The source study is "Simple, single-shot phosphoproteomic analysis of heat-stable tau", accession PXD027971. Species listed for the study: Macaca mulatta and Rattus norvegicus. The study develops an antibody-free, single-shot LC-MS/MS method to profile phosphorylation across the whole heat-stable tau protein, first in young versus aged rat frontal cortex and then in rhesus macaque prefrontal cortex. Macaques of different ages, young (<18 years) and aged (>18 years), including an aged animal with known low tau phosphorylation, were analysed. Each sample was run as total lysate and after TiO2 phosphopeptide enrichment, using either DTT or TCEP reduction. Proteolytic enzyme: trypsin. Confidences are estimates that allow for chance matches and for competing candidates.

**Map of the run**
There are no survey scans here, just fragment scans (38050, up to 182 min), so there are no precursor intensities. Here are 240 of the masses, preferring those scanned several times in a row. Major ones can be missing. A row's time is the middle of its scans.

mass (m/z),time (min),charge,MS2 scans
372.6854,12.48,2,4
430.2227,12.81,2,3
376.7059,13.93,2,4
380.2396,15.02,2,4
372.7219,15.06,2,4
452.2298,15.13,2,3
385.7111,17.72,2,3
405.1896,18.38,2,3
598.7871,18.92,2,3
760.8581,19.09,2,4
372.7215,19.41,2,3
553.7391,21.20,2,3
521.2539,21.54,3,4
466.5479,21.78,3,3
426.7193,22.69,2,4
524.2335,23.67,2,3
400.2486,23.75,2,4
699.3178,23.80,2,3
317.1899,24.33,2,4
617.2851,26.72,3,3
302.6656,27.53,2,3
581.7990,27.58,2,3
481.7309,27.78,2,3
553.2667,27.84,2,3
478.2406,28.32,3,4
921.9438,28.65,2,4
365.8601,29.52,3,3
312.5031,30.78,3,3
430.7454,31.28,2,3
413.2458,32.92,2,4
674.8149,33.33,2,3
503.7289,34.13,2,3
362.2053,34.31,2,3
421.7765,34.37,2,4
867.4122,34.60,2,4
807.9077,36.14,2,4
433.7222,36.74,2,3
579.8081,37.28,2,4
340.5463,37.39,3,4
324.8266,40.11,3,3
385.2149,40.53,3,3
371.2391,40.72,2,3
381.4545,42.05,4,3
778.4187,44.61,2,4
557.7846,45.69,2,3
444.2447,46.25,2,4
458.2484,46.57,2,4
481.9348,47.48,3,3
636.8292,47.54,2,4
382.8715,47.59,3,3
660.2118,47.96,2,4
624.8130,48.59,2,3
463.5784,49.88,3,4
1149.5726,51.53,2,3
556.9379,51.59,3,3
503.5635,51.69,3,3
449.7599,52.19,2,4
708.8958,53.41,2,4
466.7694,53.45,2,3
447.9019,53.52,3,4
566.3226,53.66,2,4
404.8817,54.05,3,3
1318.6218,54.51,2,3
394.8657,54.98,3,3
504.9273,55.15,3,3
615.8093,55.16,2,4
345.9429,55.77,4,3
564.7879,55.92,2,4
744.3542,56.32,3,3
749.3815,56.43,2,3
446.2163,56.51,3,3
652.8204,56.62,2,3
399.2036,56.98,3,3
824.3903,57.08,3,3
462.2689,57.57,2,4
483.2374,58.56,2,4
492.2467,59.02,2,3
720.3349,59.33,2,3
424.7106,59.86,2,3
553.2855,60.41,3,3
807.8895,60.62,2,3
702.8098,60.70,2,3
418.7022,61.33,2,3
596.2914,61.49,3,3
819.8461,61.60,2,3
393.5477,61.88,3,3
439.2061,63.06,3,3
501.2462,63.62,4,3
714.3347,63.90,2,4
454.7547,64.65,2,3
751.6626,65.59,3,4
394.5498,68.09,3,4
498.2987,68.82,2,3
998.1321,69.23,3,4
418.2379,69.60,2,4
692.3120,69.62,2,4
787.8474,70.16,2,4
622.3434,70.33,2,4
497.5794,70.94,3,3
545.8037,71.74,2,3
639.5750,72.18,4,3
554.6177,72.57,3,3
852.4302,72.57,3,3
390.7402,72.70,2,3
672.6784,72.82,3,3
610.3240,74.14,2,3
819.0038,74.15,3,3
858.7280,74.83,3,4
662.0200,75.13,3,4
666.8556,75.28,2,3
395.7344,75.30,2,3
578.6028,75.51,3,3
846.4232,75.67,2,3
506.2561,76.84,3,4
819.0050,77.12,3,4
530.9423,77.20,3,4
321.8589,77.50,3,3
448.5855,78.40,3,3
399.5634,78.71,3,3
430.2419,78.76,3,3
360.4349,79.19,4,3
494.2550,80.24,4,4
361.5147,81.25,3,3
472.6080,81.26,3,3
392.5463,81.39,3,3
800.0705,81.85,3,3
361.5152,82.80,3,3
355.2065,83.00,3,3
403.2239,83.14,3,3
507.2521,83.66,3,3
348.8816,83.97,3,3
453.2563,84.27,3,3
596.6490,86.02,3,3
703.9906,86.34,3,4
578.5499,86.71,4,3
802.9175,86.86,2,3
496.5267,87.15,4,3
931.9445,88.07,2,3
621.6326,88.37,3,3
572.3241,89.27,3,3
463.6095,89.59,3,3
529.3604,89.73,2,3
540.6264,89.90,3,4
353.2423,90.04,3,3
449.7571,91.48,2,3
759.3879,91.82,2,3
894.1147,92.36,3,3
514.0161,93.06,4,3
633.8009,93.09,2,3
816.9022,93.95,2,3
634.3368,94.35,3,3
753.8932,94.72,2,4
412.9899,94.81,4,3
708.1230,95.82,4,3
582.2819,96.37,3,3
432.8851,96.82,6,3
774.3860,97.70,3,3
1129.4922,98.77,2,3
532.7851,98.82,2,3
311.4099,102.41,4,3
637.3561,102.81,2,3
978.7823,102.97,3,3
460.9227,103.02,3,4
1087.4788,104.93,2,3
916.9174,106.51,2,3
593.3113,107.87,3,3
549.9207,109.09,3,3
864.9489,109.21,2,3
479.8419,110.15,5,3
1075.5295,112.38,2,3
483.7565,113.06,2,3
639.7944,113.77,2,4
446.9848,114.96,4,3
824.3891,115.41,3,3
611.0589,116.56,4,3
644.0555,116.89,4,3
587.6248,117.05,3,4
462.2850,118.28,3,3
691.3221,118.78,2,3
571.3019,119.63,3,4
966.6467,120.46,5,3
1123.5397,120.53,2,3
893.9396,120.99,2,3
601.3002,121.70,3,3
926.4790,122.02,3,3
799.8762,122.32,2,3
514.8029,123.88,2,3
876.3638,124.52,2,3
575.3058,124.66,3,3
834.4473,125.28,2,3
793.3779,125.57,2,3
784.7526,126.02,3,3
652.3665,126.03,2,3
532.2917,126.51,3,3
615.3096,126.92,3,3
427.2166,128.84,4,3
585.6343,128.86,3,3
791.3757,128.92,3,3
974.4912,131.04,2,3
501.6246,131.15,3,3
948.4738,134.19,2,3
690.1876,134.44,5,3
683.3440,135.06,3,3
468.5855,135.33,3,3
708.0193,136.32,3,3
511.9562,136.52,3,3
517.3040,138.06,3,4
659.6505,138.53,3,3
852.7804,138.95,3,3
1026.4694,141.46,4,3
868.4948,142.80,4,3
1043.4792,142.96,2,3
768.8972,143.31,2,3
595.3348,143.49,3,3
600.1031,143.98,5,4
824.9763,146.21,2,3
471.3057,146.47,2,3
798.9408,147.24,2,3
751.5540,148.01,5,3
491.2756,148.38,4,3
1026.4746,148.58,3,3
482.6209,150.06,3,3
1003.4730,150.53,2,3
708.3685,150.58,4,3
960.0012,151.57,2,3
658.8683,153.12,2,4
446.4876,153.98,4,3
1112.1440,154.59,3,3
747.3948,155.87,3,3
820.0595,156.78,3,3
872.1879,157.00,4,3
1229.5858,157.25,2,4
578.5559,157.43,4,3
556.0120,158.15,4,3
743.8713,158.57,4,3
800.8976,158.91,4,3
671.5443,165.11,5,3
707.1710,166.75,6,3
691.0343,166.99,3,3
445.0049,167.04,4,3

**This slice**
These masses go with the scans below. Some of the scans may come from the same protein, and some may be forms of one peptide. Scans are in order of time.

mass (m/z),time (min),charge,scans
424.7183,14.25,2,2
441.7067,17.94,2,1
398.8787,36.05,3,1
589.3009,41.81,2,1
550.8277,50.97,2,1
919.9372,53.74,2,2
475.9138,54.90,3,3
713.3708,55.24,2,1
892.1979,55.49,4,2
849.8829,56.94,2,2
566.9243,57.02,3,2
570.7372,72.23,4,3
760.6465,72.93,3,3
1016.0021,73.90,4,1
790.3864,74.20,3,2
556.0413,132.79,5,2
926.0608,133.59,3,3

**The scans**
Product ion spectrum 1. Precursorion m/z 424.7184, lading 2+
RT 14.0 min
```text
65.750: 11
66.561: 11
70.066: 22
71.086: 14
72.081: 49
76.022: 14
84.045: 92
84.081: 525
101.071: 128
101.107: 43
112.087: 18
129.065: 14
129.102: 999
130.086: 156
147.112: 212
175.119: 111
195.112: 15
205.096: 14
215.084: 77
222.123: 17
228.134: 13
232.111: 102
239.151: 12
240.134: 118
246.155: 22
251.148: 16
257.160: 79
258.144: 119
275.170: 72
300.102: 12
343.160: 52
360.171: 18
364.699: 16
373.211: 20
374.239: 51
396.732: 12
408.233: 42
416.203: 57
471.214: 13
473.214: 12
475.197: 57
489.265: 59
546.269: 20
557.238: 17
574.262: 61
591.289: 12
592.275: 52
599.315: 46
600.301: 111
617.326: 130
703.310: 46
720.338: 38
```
Match: KQGMEQK (0.95)
From: Bassoon presynaptic cytomatrix protein (BSN, F7G7A7)
Interpreted peaks: 84.045 (immonium E-H2O), 84.081 (immonium K-NH3), 101.071 (immonium Q), 101.107 (a1+), 129.102 (y1-H2O+), 130.086 (y1-NH3+), 147.112 (y1+), 239.151 (b2-H2O+), 240.134 (b2-NH3+), 257.160 (b2+), 258.144 (y2-NH3+), 275.170 (y2+), 416.203 (precursor-NH3++), 546.269 (a5+), 557.238 (b5-NH3+), 574.262 (b5+), 592.275 (y5+), 703.310 (y6-NH3+), 720.338 (y6+)

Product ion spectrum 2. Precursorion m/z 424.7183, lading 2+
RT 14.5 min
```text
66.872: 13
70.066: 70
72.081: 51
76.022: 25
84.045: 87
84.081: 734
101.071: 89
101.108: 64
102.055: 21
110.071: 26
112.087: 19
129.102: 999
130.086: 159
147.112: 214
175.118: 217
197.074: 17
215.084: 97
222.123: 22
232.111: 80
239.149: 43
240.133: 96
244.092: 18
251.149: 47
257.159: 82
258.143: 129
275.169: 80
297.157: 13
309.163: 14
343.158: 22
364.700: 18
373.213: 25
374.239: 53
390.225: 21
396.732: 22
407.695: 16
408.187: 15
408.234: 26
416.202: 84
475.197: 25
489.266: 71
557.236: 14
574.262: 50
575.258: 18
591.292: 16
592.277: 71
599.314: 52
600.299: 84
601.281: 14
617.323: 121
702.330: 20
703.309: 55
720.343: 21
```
Same precursor as scan 1. Recurring here: that scan's b2+, b5+, y1+, y2+, y5+ and y6+.
Match: KQGMEQK (0.99)
From: Bassoon presynaptic cytomatrix protein (BSN, F7G7A7)
Interpreted peaks: 84.045 (immonium E-H2O), 84.081 (immonium K-NH3), 101.071 (immonium Q), 101.108 (a1+), 102.055 (immonium E), 129.102 (y1-H2O+), 130.086 (y1-NH3+), 147.112 (y1+), 239.149 (b2-H2O+), 240.133 (b2-NH3+), 257.159 (b2+), 258.143 (y2-NH3+), 275.169 (y2+), 297.157 (b3-NH3+), 343.158 (b6-NH3++), 416.202 (precursor-NH3++), 557.236 (b5-NH3+), 574.262 (b5+), 575.258 (y5-NH3+), 592.277 (y5+), 702.330 (b6+), 703.309 (y6-NH3+), 720.343 (y6+)

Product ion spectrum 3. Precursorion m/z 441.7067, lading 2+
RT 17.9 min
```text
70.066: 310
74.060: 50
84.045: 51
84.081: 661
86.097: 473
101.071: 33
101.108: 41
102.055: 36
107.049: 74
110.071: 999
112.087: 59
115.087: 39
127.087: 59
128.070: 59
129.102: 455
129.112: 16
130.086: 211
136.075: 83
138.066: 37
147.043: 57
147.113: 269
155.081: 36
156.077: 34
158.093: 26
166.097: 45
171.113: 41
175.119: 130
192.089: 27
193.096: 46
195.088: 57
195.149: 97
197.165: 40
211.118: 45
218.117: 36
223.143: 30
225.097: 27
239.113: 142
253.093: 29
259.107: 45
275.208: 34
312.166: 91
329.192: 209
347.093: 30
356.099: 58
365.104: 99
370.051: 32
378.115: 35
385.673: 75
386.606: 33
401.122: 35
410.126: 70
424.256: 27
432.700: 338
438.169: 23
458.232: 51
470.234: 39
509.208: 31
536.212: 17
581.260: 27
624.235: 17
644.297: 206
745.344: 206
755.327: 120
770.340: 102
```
Match: HTGEEPGR (0.99)
From: Bassoon presynaptic cytomatrix protein (BSN, F7G7A7)
Interpreted peaks: 70.066 (immonium P), 74.060 (immonium T), 84.045 (immonium E-H2O), 102.055 (immonium E), 110.071 (immonium H), 112.087 (immonium R-NH3), 129.112 (immonium R), 158.093 (y1-NH3+), 175.119 (y1+), 211.118 (a2+), 239.113 (b2+), 312.166 (y3-NH3+), 329.192 (y3+), 432.700 (precursor-H2O++), 458.232 (y4+), 536.212 (b5-H2O+), 644.297 (y6+), 745.344 (y7+)

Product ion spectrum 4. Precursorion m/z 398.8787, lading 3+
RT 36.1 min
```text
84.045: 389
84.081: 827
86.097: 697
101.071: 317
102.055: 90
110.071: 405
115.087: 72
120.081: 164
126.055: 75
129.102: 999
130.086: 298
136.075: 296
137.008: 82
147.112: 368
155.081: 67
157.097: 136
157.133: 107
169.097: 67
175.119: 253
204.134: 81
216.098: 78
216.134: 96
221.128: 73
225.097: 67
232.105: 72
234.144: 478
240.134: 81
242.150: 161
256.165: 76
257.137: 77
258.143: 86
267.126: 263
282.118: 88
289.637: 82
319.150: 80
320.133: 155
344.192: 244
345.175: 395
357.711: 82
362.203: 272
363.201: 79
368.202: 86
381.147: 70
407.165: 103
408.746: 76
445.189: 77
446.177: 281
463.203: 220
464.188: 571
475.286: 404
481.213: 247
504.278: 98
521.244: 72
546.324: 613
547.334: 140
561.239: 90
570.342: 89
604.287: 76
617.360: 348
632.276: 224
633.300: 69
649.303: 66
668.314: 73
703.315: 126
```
Match: QAHSGPAALQSK (0.99)
From: Bassoon presynaptic cytomatrix protein (BSN, F7G7A7)
Interpreted peaks: 84.045 (immonium Q-NH3), 84.081 (immonium K-NH3), 86.097 (immonium L/I), 101.071 (a1+), 110.071 (immonium H), 129.102 (y1-H2O+), 130.086 (y1-NH3+), 147.112 (y1+), 155.081 (int. GP), 169.097 (int. PA), 216.098 (int. QS), 216.134 (y2-H2O+), 225.097 (int. HS), 232.105 (b5-H2O++), 234.144 (y2+), 240.134 (int. PAA), 242.150 (int. LQ), 256.165 (int. AAL), 282.118 (int. HSG), 289.637 (b6++), 319.150 (b3-H2O+), 320.133 (b3-NH3+), 344.192 (y3-H2O+), 345.175 (y3-NH3+), 357.711 (y7++), 362.203 (y3+), 407.165 (b4-NH3+), 463.203 (b5-H2O+), 464.188 (b5-NH3+), 475.286 (y4+), 481.213 (b5+), 546.324 (y5+), 561.239 (b6-NH3+), 617.360 (y6+), 632.276 (b7-NH3+), 649.303 (b7+), 703.315 (b8-NH3+)

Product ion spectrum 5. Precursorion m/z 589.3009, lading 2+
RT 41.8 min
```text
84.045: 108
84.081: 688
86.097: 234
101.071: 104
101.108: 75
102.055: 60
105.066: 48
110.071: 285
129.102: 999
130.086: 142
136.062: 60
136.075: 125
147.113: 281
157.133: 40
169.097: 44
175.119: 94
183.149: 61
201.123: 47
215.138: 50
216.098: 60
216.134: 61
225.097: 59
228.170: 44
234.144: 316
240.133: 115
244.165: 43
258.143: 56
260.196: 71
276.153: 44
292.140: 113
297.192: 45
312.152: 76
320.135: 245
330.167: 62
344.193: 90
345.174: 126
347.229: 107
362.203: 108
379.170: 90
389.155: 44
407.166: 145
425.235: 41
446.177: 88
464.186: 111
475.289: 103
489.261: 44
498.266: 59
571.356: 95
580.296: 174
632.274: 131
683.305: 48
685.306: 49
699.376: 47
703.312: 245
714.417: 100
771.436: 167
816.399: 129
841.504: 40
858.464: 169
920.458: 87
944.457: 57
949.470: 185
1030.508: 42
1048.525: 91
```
Relative to scan 4, this peptide measures about 17.03 Da lighter. The peaks in common include that scan's y1+, y2+, y3+ and y4+. Shifted by that mass: that scan's b5+ to 464.186, b7+ to 632.274.
Match: (pyro)-QAHSGPAALQSK (0.99)
From: Bassoon presynaptic cytomatrix protein (BSN, F7G7A7)
Interpreted peaks: 84.045 (a1+), 84.081 (immonium K-NH3), 86.097 (immonium L/I), 101.071 (immonium Q), 101.108 (immonium K), 110.071 (immonium H), 129.102 (y1-H2O+), 130.086 (y1-NH3+), 147.113 (y1+), 169.097 (int. PA), 216.098 (int. QS), 216.134 (y2-H2O+), 225.097 (int. HS), 234.144 (y2+), 240.133 (int. PAA), 292.140 (a3+), 320.135 (b3+), 344.193 (y3-H2O+), 345.174 (y3-NH3+), 362.203 (y3+), 379.170 (a4+), 389.155 (b4-H2O+), 407.166 (b4+), 446.177 (b5-H2O+), 464.186 (b5+), 475.289 (y4+), 489.261 (y10-H2O++), 498.266 (y10++), 580.296 (precursor-H2O++), 632.274 (b7+), 685.306 (b8-H2O+), 703.312 (b8+), 714.417 (y7+), 771.436 (y8+), 816.399 (b9+), 858.464 (y9+), 944.457 (b10+)

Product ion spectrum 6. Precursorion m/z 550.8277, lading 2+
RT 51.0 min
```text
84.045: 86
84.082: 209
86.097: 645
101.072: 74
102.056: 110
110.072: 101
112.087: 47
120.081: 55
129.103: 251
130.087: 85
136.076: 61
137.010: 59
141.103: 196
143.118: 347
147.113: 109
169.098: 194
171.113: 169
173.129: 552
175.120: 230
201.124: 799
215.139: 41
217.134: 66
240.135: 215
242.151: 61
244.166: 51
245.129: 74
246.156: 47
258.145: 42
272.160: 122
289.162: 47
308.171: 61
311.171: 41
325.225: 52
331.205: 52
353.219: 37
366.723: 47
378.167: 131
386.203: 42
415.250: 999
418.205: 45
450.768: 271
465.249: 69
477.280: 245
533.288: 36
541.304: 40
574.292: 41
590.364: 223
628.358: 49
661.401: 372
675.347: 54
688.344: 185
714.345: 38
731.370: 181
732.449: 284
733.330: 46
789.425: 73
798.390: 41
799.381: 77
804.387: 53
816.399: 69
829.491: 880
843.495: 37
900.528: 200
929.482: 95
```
Match: SLAPAAISSKR (0.90)
From: Bassoon presynaptic cytomatrix protein (BSN, F7G7A7)
Interpreted peaks: 84.082 (immonium K-NH3), 86.097 (immonium L/I), 112.087 (immonium R-NH3), 141.103 (int. AP-CO), 169.098 (int. AP), 173.129 (a2+), 175.120 (y1+), 201.124 (b2+), 240.135 (int. APA), 244.166 (a3+), 272.160 (b3+), 311.171 (int. APAA), 331.205 (y6++), 353.219 (int. LAPA), 366.723 (y7++), 415.250 (y8++), 450.768 (y9++), 477.280 (y4+), 590.364 (y5+), 661.401 (y6+), 829.491 (y8+), 900.528 (y9+)
Apparently also in the isolation window: RLASTSDIEEKENR/3 at m/z 549.95, with 289.162 (y2+), 418.205 (y3+), 675.347 (y5+), 731.370 (b7+), 804.387 (y6+)

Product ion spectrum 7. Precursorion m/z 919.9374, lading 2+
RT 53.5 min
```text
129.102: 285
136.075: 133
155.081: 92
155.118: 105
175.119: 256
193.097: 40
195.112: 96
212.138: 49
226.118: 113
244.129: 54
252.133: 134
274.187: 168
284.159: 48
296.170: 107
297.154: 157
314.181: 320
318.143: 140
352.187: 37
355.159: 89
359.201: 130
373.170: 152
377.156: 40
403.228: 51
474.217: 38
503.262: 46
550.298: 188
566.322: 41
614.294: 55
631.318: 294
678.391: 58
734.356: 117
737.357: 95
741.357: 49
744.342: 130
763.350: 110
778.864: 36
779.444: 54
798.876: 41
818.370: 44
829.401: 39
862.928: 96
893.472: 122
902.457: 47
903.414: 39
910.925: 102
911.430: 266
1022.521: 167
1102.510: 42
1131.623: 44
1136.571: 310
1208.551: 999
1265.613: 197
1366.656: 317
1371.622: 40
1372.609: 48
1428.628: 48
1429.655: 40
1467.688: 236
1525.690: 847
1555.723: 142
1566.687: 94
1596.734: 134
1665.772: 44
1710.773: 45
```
Match: KGQPGYPSSAEYSQPSR (0.99)
From: Bassoon presynaptic cytomatrix protein (BSN, F7G7A7)
Interpreted peaks: 136.075 (immonium Y), 155.081 (int. PG), 175.119 (y1+), 226.118 (int. QP), 296.170 (b3-H2O+), 297.154 (b3-NH3+), 314.181 (b3+), 318.143 (int. PGY), 359.201 (y3+), 614.294 (b6-NH3+), 631.318 (b6+), 737.357 (y6+), 763.350 (y14++), 818.370 (y15-H2O++), 910.925 (precursor-H2O++), 911.430 (precursor-NH3++), 1102.510 (b11+), 1208.551 (y11+), 1371.622 (y12+), 1428.628 (y13+), 1525.690 (y14+), 1710.773 (y16+)
Apparently also in the isolation window: DKETTENENTKFEVR/2 at m/z 920.44, with 244.129 (b2+), 274.187 (y2+), 373.170 (b3+), 403.228 (y3+), 474.217 (b4+), 550.298 (y4+), 678.391 (y5+), 779.444 (y6+), 1022.521 (y8+), 1136.571 (y9+), 1265.613 (y10+), 1366.656 (y11+), 1566.687 (b13+)

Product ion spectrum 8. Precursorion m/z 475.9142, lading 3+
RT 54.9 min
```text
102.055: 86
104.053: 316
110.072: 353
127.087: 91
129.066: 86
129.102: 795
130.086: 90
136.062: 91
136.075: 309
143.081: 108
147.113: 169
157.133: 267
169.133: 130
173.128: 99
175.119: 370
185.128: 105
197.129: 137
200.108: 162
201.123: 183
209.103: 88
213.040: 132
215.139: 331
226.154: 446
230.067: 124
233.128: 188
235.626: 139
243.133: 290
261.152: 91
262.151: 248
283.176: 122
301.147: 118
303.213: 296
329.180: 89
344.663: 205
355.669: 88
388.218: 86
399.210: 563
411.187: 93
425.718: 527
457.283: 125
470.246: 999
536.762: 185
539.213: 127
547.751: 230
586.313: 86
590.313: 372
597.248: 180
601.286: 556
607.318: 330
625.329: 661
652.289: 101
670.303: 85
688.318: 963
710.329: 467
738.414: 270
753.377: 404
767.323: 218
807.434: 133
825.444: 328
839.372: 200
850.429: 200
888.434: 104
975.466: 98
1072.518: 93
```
Match: AGPKPSSLSMAHSR (0.99)
From: Bassoon presynaptic cytomatrix protein (BSN, F7G7A7)
Interpreted peaks: 104.053 (immonium M), 110.072 (immonium H), 129.066 (b2+), 173.128 (int. SL-CO), 175.119 (y1+), 200.108 (y3++), 201.123 (int. SL), 209.103 (int. AH), 226.154 (int. PK), 235.626 (y4++), 262.151 (y2+), 283.176 (int. GPK), 301.147 (y5++), 344.663 (y6++), 399.210 (y3+), 470.246 (y4+), 536.762 (y10++), 601.286 (y5+), 607.318 (b7-H2O+), 625.329 (b7+), 670.303 (y6-H2O+), 688.318 (y6+), 738.414 (b8+), 807.434 (b9-H2O+), 825.444 (b9+), 888.434 (y8+), 975.466 (y9+), 1072.518 (y10+)

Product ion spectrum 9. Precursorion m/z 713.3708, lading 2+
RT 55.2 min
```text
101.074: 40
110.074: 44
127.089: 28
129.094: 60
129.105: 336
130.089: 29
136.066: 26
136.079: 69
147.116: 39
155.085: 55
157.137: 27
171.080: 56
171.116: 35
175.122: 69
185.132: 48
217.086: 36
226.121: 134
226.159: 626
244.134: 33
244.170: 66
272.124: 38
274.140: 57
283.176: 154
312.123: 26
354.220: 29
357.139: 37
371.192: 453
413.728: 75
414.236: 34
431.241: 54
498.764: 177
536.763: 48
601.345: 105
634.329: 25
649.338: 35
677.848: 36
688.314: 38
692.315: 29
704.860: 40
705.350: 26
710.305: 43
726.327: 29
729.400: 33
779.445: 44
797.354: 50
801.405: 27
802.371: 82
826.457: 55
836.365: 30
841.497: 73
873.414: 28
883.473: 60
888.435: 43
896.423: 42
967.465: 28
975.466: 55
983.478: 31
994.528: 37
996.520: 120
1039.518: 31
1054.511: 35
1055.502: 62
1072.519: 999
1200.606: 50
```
The same neutral mass as scan 8, in a different charge state and at about the same time. Recurring here: that scan's y6+, y8+, y9+, y10+ and y10++.
Match: AGPKPSSLSMAHSR (0.90)
From: Bassoon presynaptic cytomatrix protein (BSN, F7G7A7)
Interpreted peaks: 226.121 (b3+), 272.124 (int. PSS), 283.176 (int. GPK), 536.763 (y10++), 649.338 (y12++), 677.848 (y13++), 688.314 (y6+), 704.860 (precursor-NH3++), 801.405 (y7+), 888.435 (y8+), 975.466 (y9+), 1054.511 (y10-H2O+), 1055.502 (y10-NH3+), 1072.519 (y10+), 1200.606 (y11+)

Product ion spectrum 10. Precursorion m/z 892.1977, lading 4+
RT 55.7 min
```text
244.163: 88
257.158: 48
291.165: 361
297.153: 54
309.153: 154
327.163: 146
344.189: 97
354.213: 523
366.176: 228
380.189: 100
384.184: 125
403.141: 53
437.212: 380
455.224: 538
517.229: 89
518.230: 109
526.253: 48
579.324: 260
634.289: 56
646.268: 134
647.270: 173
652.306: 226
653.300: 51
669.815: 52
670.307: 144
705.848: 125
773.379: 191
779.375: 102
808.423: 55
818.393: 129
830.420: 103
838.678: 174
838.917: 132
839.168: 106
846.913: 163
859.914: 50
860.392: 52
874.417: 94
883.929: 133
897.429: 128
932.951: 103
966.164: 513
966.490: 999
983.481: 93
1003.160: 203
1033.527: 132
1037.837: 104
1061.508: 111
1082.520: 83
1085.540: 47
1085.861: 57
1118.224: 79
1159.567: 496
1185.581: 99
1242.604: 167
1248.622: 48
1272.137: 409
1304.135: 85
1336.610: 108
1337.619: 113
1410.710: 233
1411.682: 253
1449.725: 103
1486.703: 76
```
Match: GSAPAASQPAGKPQPGPTTATGPQPAGPPRAEQTN(deam)GSK (0.80)
From: Bassoon presynaptic cytomatrix protein (BSN, F7G7A7), if the peptide is right
Interpreted peaks: 257.158 (int. AGK), 291.165 (y3+), 297.153 (int. QPA), 309.153 (y6-H2O++), 327.163 (int. SAPA), 354.213 (int. KPQ), 366.176 (b5-H2O+), 380.189 (int. PQPG), 384.184 (b5+), 437.212 (b6-H2O+), 455.224 (b6+), 579.324 (int. PAGKPQ), 652.306 (b8-H2O+), 653.300 (b8-NH3+), 670.307 (b8+), 705.848 (y14++), 773.379 (y24+++), 818.393 (y16++), 846.913 (y17++), 897.429 (y18++), 932.951 (y19++), 966.164 (y30+++), 983.481 (y20++), 1037.837 (y32+++), 1061.508 (y33+++), 1082.520 (y22++), 1159.567 (y24++), 1185.581 (y11+), 1242.604 (y12+), 1248.622 (b14+), 1272.137 (y26++), 1410.710 (y14+)

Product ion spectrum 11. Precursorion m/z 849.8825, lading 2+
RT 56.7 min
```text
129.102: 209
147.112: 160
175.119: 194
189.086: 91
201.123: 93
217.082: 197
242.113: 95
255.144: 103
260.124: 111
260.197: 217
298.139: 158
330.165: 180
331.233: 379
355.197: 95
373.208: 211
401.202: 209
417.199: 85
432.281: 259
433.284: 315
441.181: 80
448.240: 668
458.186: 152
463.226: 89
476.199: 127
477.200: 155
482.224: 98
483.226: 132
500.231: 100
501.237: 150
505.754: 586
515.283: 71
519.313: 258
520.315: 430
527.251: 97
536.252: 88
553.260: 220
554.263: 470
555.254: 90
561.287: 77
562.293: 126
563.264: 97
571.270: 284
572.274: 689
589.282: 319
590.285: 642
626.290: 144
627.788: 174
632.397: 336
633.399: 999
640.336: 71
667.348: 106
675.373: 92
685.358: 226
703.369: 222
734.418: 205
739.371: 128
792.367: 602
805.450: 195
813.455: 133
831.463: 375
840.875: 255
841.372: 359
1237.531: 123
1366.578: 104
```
Match: DTVEEDDRIYGGSSR (0.99)
From: Bassoon presynaptic cytomatrix protein (BSN, F7G7A7)
Interpreted peaks: 175.119 (y1+), 189.086 (a2+), 217.082 (b2+), 298.139 (b3-H2O+), 330.165 (int. TVE), 448.240 (y8++), 463.226 (y5+), 505.754 (y9++), 554.263 (y10-H2O++), 563.264 (y10++), 626.290 (y6+), 627.788 (y11++), 739.371 (y7+), 792.367 (y14++), 840.875 (precursor-H2O++), 841.372 (precursor-NH3++), 1237.531 (y11-NH3+), 1366.578 (y12-NH3+)

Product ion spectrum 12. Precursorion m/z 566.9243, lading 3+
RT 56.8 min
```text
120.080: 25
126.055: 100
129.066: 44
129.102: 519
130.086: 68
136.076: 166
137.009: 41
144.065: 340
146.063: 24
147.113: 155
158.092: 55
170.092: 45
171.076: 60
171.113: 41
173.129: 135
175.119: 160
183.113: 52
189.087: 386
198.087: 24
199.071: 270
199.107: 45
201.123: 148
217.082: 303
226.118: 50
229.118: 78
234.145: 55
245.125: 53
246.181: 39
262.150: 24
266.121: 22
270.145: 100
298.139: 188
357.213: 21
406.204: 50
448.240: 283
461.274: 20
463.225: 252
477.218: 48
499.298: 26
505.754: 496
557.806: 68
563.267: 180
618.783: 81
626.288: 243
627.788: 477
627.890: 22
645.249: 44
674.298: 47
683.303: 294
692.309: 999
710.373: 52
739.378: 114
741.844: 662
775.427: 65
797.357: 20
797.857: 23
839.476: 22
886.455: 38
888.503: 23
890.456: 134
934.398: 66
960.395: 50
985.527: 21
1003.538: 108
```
Same neutral mass as scan 11, in a different charge state and at about the same time. Recurring here: scan 11's y1+, y5+, y6+, y7+, y8++, y9++, y10++ and y11++.
Match: DTVEEDDRIYGGSSR (0.99)
From: Bassoon presynaptic cytomatrix protein (BSN, F7G7A7)
Interpreted peaks: 136.076 (immonium Y), 158.092 (y1-NH3+), 173.129 (int. TV-CO), 175.119 (y1+), 183.113 (int. TV-H2O), 189.087 (a2+), 199.071 (b2-H2O+), 201.123 (int. TV), 217.082 (b2+), 229.118 (int. VE), 245.125 (y2-NH3+), 262.150 (y2+), 298.139 (b3-H2O+), 406.204 (y4+), 448.240 (y8++), 463.225 (y5+), 505.754 (y9++), 563.267 (y10++), 626.288 (y6+), 627.788 (y11++), 683.303 (y12-H2O++), 692.309 (y12++), 739.378 (y7+), 741.844 (y13++), 960.395 (b8+)

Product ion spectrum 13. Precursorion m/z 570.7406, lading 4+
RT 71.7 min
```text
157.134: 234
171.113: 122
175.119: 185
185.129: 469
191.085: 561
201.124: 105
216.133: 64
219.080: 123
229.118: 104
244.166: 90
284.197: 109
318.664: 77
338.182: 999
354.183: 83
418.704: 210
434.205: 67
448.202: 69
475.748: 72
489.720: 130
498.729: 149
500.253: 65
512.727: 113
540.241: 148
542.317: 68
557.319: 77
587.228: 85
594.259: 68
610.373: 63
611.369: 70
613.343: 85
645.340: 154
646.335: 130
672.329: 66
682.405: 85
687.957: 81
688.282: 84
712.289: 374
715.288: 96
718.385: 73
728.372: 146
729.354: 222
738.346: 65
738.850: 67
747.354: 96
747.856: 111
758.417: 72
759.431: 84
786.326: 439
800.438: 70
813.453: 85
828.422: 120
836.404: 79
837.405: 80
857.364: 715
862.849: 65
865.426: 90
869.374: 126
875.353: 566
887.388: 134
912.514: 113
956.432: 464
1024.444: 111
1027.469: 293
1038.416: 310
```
Match: SMESNGRPASSHYYGDSDYR via the M+1 peak (0.75) / SMESN(deam)GRPASSHYYGDSDYR (0.15)
From: Bassoon presynaptic cytomatrix protein (BSN, F7G7A7)
Interpreted peaks (top candidate): 175.119 (y1+), 191.085 (a2+), 219.080 (b2+), 338.182 (y2+), 540.241 (y4+), 712.289 (y6+), 857.364 (y15-NH3++), 875.353 (y7+), 1038.416 (y8+)

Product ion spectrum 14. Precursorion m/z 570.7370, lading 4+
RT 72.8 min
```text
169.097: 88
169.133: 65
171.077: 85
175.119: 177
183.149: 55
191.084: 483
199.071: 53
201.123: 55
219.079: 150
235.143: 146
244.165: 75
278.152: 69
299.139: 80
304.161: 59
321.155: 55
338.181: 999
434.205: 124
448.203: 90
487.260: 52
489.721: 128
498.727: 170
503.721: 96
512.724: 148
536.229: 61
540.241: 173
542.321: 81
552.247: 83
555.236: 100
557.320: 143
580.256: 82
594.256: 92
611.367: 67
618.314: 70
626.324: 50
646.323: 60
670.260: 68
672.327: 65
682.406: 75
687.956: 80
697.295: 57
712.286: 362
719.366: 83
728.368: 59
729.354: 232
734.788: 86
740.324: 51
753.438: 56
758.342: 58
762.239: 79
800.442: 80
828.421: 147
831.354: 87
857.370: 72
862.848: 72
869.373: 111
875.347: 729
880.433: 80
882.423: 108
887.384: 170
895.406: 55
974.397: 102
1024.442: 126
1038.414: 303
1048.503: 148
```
Match: SMESN(deam)GRPASSHYYGDSDYR (0.85)
From: Bassoon presynaptic cytomatrix protein (BSN, F7G7A7)
Interpreted peaks: 169.097 (int. PA), 175.119 (y1+), 191.084 (a2+), 219.079 (b2+), 321.155 (y2-NH3+), 338.181 (y2+), 540.241 (y4+), 687.956 (y18+++), 712.286 (y6+), 857.370 (y15-NH3++), 875.347 (y7+), 1038.414 (y8+)

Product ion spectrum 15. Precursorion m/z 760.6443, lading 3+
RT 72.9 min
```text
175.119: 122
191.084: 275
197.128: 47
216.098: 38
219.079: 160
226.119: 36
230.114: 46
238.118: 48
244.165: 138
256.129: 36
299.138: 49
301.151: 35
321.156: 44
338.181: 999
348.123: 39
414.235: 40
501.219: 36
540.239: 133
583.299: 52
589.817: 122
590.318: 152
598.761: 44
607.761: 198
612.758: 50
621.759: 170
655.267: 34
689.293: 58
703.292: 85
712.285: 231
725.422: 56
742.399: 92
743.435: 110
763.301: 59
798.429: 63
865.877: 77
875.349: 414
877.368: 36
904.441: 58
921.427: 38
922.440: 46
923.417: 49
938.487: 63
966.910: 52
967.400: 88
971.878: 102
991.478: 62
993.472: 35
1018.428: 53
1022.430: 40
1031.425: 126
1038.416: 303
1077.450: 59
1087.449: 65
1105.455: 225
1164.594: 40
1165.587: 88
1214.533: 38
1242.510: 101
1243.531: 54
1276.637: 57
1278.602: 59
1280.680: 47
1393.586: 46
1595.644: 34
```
Same neutral mass as scan 14, in a different charge state and at about the same time. Shared peaks include scan 14's b2+, y1+, y2+, y4+, y6+, y7+ and y8+.
Match: SMESN(deam)GRPASSHYYGDSDYR (0.95)
From: Bassoon presynaptic cytomatrix protein (BSN, F7G7A7)
Interpreted peaks: 175.119 (y1+), 191.084 (a2+), 219.079 (b2+), 238.118 (int. PAS-H2O), 256.129 (int. PAS), 321.156 (y2-NH3+), 338.181 (y2+), 348.123 (b3+), 540.239 (y4+), 612.758 (b12-H2O++), 621.759 (b12++), 655.267 (y5+), 703.292 (b13++), 712.285 (y6+), 763.301 (b7+), 865.877 (y15++), 875.349 (y7+), 966.910 (y17++), 971.878 (b18++), 1018.428 (b10+), 1022.430 (y18-H2O++), 1031.425 (y18++), 1038.416 (y8+), 1087.449 (b11-H2O+), 1105.455 (b11+), 1242.510 (b12+)

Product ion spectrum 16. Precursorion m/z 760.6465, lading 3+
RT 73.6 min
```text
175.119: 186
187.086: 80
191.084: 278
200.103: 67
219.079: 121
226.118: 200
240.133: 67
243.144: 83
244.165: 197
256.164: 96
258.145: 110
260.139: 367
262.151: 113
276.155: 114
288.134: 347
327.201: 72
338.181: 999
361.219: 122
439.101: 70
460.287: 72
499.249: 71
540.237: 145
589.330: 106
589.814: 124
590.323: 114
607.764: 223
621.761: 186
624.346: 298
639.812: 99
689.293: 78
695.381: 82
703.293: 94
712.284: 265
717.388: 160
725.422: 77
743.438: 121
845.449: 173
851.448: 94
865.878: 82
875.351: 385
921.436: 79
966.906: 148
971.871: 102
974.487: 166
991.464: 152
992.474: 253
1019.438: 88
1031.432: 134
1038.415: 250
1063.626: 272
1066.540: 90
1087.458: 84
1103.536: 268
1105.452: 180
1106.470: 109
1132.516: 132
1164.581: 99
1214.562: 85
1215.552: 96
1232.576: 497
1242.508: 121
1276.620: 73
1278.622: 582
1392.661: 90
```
Same neutral mass as scan 14, at another charge. The peaks in common include that scan's b2+, y1+, y2+, y4+, y6+, y7+ and y8+.
Match: SMESN(deam)GRPASSHYYGDSDYR (0.95)
From: Bassoon presynaptic cytomatrix protein (BSN, F7G7A7)
Interpreted peaks: 175.119 (y1+), 191.084 (a2+), 219.079 (b2+), 338.181 (y2+), 540.237 (y4+), 621.761 (b12++), 703.293 (b13++), 712.284 (y6+), 865.878 (y15++), 875.351 (y7+), 966.906 (y17++), 971.871 (b18++), 1031.432 (y18++), 1038.415 (y8+), 1105.452 (b11+), 1242.508 (b12+)

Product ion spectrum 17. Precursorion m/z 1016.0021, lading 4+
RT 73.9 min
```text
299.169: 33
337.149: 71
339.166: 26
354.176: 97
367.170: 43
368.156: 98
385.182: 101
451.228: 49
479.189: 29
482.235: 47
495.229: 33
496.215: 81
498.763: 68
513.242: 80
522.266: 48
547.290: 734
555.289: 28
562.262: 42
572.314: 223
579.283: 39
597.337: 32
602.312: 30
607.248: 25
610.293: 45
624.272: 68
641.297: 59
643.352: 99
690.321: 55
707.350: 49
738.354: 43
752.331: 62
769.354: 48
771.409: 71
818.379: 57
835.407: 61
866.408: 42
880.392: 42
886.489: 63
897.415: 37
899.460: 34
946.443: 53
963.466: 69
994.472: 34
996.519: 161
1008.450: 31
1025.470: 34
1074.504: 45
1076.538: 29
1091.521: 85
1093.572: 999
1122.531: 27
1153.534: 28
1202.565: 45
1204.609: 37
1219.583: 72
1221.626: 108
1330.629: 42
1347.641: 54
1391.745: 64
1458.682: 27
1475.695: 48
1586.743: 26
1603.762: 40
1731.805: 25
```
Match: PQPQQQQQQQQQQQQQQQQQGLGLQPPQQAPTQAR (0.99)
From: Bassoon presynaptic cytomatrix protein (BSN, F7G7A7)
Interpreted peaks: 299.169 (int. QGL), 354.176 (int. QPQ), 385.182 (int. QQQ), 451.228 (b4+), 482.235 (int. QPQQ), 498.763 (y9++), 513.242 (int. QQQQ), 522.266 (int. PPQQA), 547.290 (y10++), 555.289 (y5-NH3+), 562.262 (b5-NH3+), 572.314 (y5+), 579.283 (b5+), 602.312 (y11-H2O++), 610.293 (int. PQQQQ), 643.352 (y6+), 690.321 (b6-NH3+), 707.350 (b6+), 738.354 (int. PQQQQQ), 771.409 (y7+), 818.379 (b7-NH3+), 835.407 (b7+), 899.460 (y8+), 946.443 (b8-NH3+), 963.466 (b8+), 996.519 (y9+), 1074.504 (b9-NH3+), 1076.538 (y10-NH3+), 1091.521 (b9+), 1093.572 (y10+), 1202.565 (b10-NH3+), 1204.609 (y11-NH3+), 1219.583 (b10+), 1221.626 (y11+), 1330.629 (b11-NH3+), 1347.641 (b11+), 1391.745 (y13+), 1458.682 (b12-NH3+), 1475.695 (b12+), 1586.743 (b13-NH3+), 1603.762 (b13+), 1731.805 (b14+)

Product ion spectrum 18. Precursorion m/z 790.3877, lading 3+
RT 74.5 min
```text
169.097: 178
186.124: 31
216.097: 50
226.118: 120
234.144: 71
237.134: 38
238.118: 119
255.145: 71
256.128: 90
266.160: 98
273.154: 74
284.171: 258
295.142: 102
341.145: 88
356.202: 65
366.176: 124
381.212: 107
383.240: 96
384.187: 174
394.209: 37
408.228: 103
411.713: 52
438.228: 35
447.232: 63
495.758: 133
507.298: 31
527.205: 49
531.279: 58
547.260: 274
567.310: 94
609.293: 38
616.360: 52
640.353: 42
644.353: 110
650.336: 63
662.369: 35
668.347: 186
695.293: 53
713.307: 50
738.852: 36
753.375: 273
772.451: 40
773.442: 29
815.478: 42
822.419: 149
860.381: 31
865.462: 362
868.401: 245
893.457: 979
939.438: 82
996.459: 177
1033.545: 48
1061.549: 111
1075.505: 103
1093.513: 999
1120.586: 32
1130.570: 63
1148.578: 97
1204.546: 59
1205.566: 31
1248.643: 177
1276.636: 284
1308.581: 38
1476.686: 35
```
Match: AGARPGGTPGAPASQPGADGESVFSK (0.99)
From: Bassoon presynaptic cytomatrix protein (BSN, F7G7A7)
Interpreted peaks: 169.097 (int. AP), 216.097 (int. SQ), 226.118 (int. QP), 234.144 (y2+), 238.118 (int. GTP-H2O), 256.128 (int. GTP), 341.145 (int. PGAD), 356.202 (b4+), 381.212 (y3+), 384.187 (int. PASQ), 394.209 (int. PGAPA), 411.713 (b10++), 438.228 (b11-H2O++), 447.232 (b11++), 495.758 (b12++), 527.205 (int. PGADGE), 531.279 (b13++), 547.260 (y11++), 640.353 (a8+), 650.336 (b8-H2O+), 668.347 (b8+), 738.852 (y15++), 753.375 (y7+), 822.419 (b10+), 865.462 (a11+), 868.401 (y8+), 893.457 (b11+), 939.438 (y9+), 996.459 (y10+), 1033.545 (a13+), 1061.549 (b13+), 1075.505 (y11-H2O+), 1093.513 (y11+), 1120.586 (a14+), 1130.570 (b14-H2O+), 1148.578 (b14+), 1204.546 (y12-NH3+), 1248.643 (a15+), 1276.636 (b15+), 1476.686 (y15+)

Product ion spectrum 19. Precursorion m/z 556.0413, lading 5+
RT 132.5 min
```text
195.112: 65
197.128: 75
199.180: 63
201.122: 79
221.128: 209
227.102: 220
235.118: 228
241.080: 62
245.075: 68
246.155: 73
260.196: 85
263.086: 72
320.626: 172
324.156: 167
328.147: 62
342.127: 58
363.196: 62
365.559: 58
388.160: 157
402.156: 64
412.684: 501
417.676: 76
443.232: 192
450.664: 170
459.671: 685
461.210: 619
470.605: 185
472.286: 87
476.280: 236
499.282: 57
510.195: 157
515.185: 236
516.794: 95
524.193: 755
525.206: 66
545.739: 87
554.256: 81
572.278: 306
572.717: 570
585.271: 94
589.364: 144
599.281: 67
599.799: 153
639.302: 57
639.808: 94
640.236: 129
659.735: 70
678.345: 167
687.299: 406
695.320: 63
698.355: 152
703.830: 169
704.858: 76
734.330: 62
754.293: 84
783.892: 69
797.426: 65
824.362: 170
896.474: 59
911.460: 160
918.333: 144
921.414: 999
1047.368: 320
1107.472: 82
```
Match: HSYHDYDEPPEEGLWPHDEGGPGR (0.99)
From: Bassoon presynaptic cytomatrix protein (BSN, F7G7A7)
Interpreted peaks: 195.112 (int. PP), 227.102 (int. EP), 235.118 (int. PH), 245.075 (int. DE), 320.626 (b5++), 324.156 (int. EPP), 342.127 (int. DEP), 388.160 (b3+), 402.156 (b6++), 412.684 (y8++), 443.232 (y5+), 450.664 (b7-H2O++), 459.671 (b7++), 461.210 (y9++), 515.185 (b8-H2O++), 524.193 (b8++), 545.739 (y10-NH3++), 572.278 (y6+), 572.717 (b9++), 639.302 (y12++), 687.299 (y7+), 703.830 (y13++), 824.362 (y8+), 918.333 (b7+), 921.414 (y9+), 1047.368 (b8+)

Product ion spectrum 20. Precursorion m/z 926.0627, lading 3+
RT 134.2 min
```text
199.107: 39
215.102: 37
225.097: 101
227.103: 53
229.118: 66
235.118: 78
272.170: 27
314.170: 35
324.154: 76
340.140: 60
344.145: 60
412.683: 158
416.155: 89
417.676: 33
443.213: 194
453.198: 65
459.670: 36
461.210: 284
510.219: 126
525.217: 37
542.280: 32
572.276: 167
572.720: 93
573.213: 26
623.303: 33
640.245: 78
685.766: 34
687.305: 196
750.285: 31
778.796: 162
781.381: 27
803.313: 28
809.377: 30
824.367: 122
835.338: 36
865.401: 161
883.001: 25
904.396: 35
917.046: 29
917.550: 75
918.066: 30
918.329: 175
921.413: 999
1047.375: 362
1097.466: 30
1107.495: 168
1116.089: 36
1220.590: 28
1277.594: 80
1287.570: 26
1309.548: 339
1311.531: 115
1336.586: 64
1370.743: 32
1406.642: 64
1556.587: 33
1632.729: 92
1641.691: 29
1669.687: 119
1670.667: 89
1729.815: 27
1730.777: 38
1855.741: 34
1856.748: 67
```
The same neutral mass as scan 19, at another charge, but 2 min later. The peaks in common include that scan's b8+, b9++, y6+, y7+, y8+, y8++, y9+ and y9++.
Match: HSYHDYDEPPEEGLWPHDEGGPGR (0.99)
From: Bassoon presynaptic cytomatrix protein (BSN, F7G7A7)
Interpreted peaks: 199.107 (int. EP-CO), 225.097 (b2+), 227.103 (int. EP), 235.118 (int. PH), 324.154 (int. EPP), 412.683 (y8++), 416.155 (int. YHD), 453.198 (int. EPPE), 459.670 (b7++), 461.210 (y9++), 510.219 (int. PPEEG), 525.217 (b4+), 572.276 (y6+), 572.720 (b9++), 623.303 (int. PPEEGL), 640.245 (b5+), 685.766 (b11++), 687.305 (y7+), 750.285 (b12++), 778.796 (b13++), 803.313 (b6+), 824.367 (y8+), 835.338 (b14++), 865.401 (y16++), 904.396 (y9-NH3+), 918.329 (b7+), 921.413 (y9+), 1047.375 (b8+), 1107.495 (y10+), 1220.590 (y11+), 1277.594 (y12+), 1311.531 (y23-NH3++), 1406.642 (y13+), 1556.587 (b13+), 1632.729 (y15+), 1669.687 (b14+), 1855.741 (b15+), 1856.748 (b15+ iso1)

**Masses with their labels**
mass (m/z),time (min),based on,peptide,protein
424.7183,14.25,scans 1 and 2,KQGMEQK,BSN
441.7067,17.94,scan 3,HTGEEPGR,BSN
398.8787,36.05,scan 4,QAHSGPAALQSK,BSN
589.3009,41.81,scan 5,(pyro)-QAHSGPAALQSK,BSN
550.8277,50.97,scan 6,SLAPAAISSKR,BSN
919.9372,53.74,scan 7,KGQPGYPSSAEYSQPSR,BSN
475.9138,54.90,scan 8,AGPKPSSLSMAHSR,BSN
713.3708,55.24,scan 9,AGPKPSSLSMAHSR,BSN
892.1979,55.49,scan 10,GSAPAASQPAGKPQPGPTTATGPQPAGPPRAEQTN(deam)GSK (uncertain),"BSN, if the peptide is right"
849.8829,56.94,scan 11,DTVEEDDRIYGGSSR,BSN
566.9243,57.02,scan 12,DTVEEDDRIYGGSSR,BSN
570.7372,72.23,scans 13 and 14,SMESN(deam)GRPASSHYYGDSDYR,BSN
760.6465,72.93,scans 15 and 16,SMESN(deam)GRPASSHYYGDSDYR,BSN
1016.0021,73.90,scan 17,PQPQQQQQQQQQQQQQQQQQGLGLQPPQQAPTQAR,BSN
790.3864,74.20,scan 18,AGARPGGTPGAPASQPGADGESVFSK,BSN
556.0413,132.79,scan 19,HSYHDYDEPPEEGLWPHDEGGPGR,BSN
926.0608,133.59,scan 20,HSYHDYDEPPEEGLWPHDEGGPGR,BSN

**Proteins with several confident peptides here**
- Scans 1, 2, 3, 4, 5, 6, 7, 8, 9, 11, 12, 13, 14, 15, 16, 17, 18, 19 and 20: 11 peptides of Bassoon presynaptic cytomatrix protein (BSN, F7G7A7). These scans cover residues 3089-3108, 3129-3139, 3144-3150, 3211-3225, 3262-3275, 3398-3421, 3441-3448, 3478-3494, 3511-3522, 3560-3594 and 3669-3694 of its 3722 residues. Scan 10 may belong here too.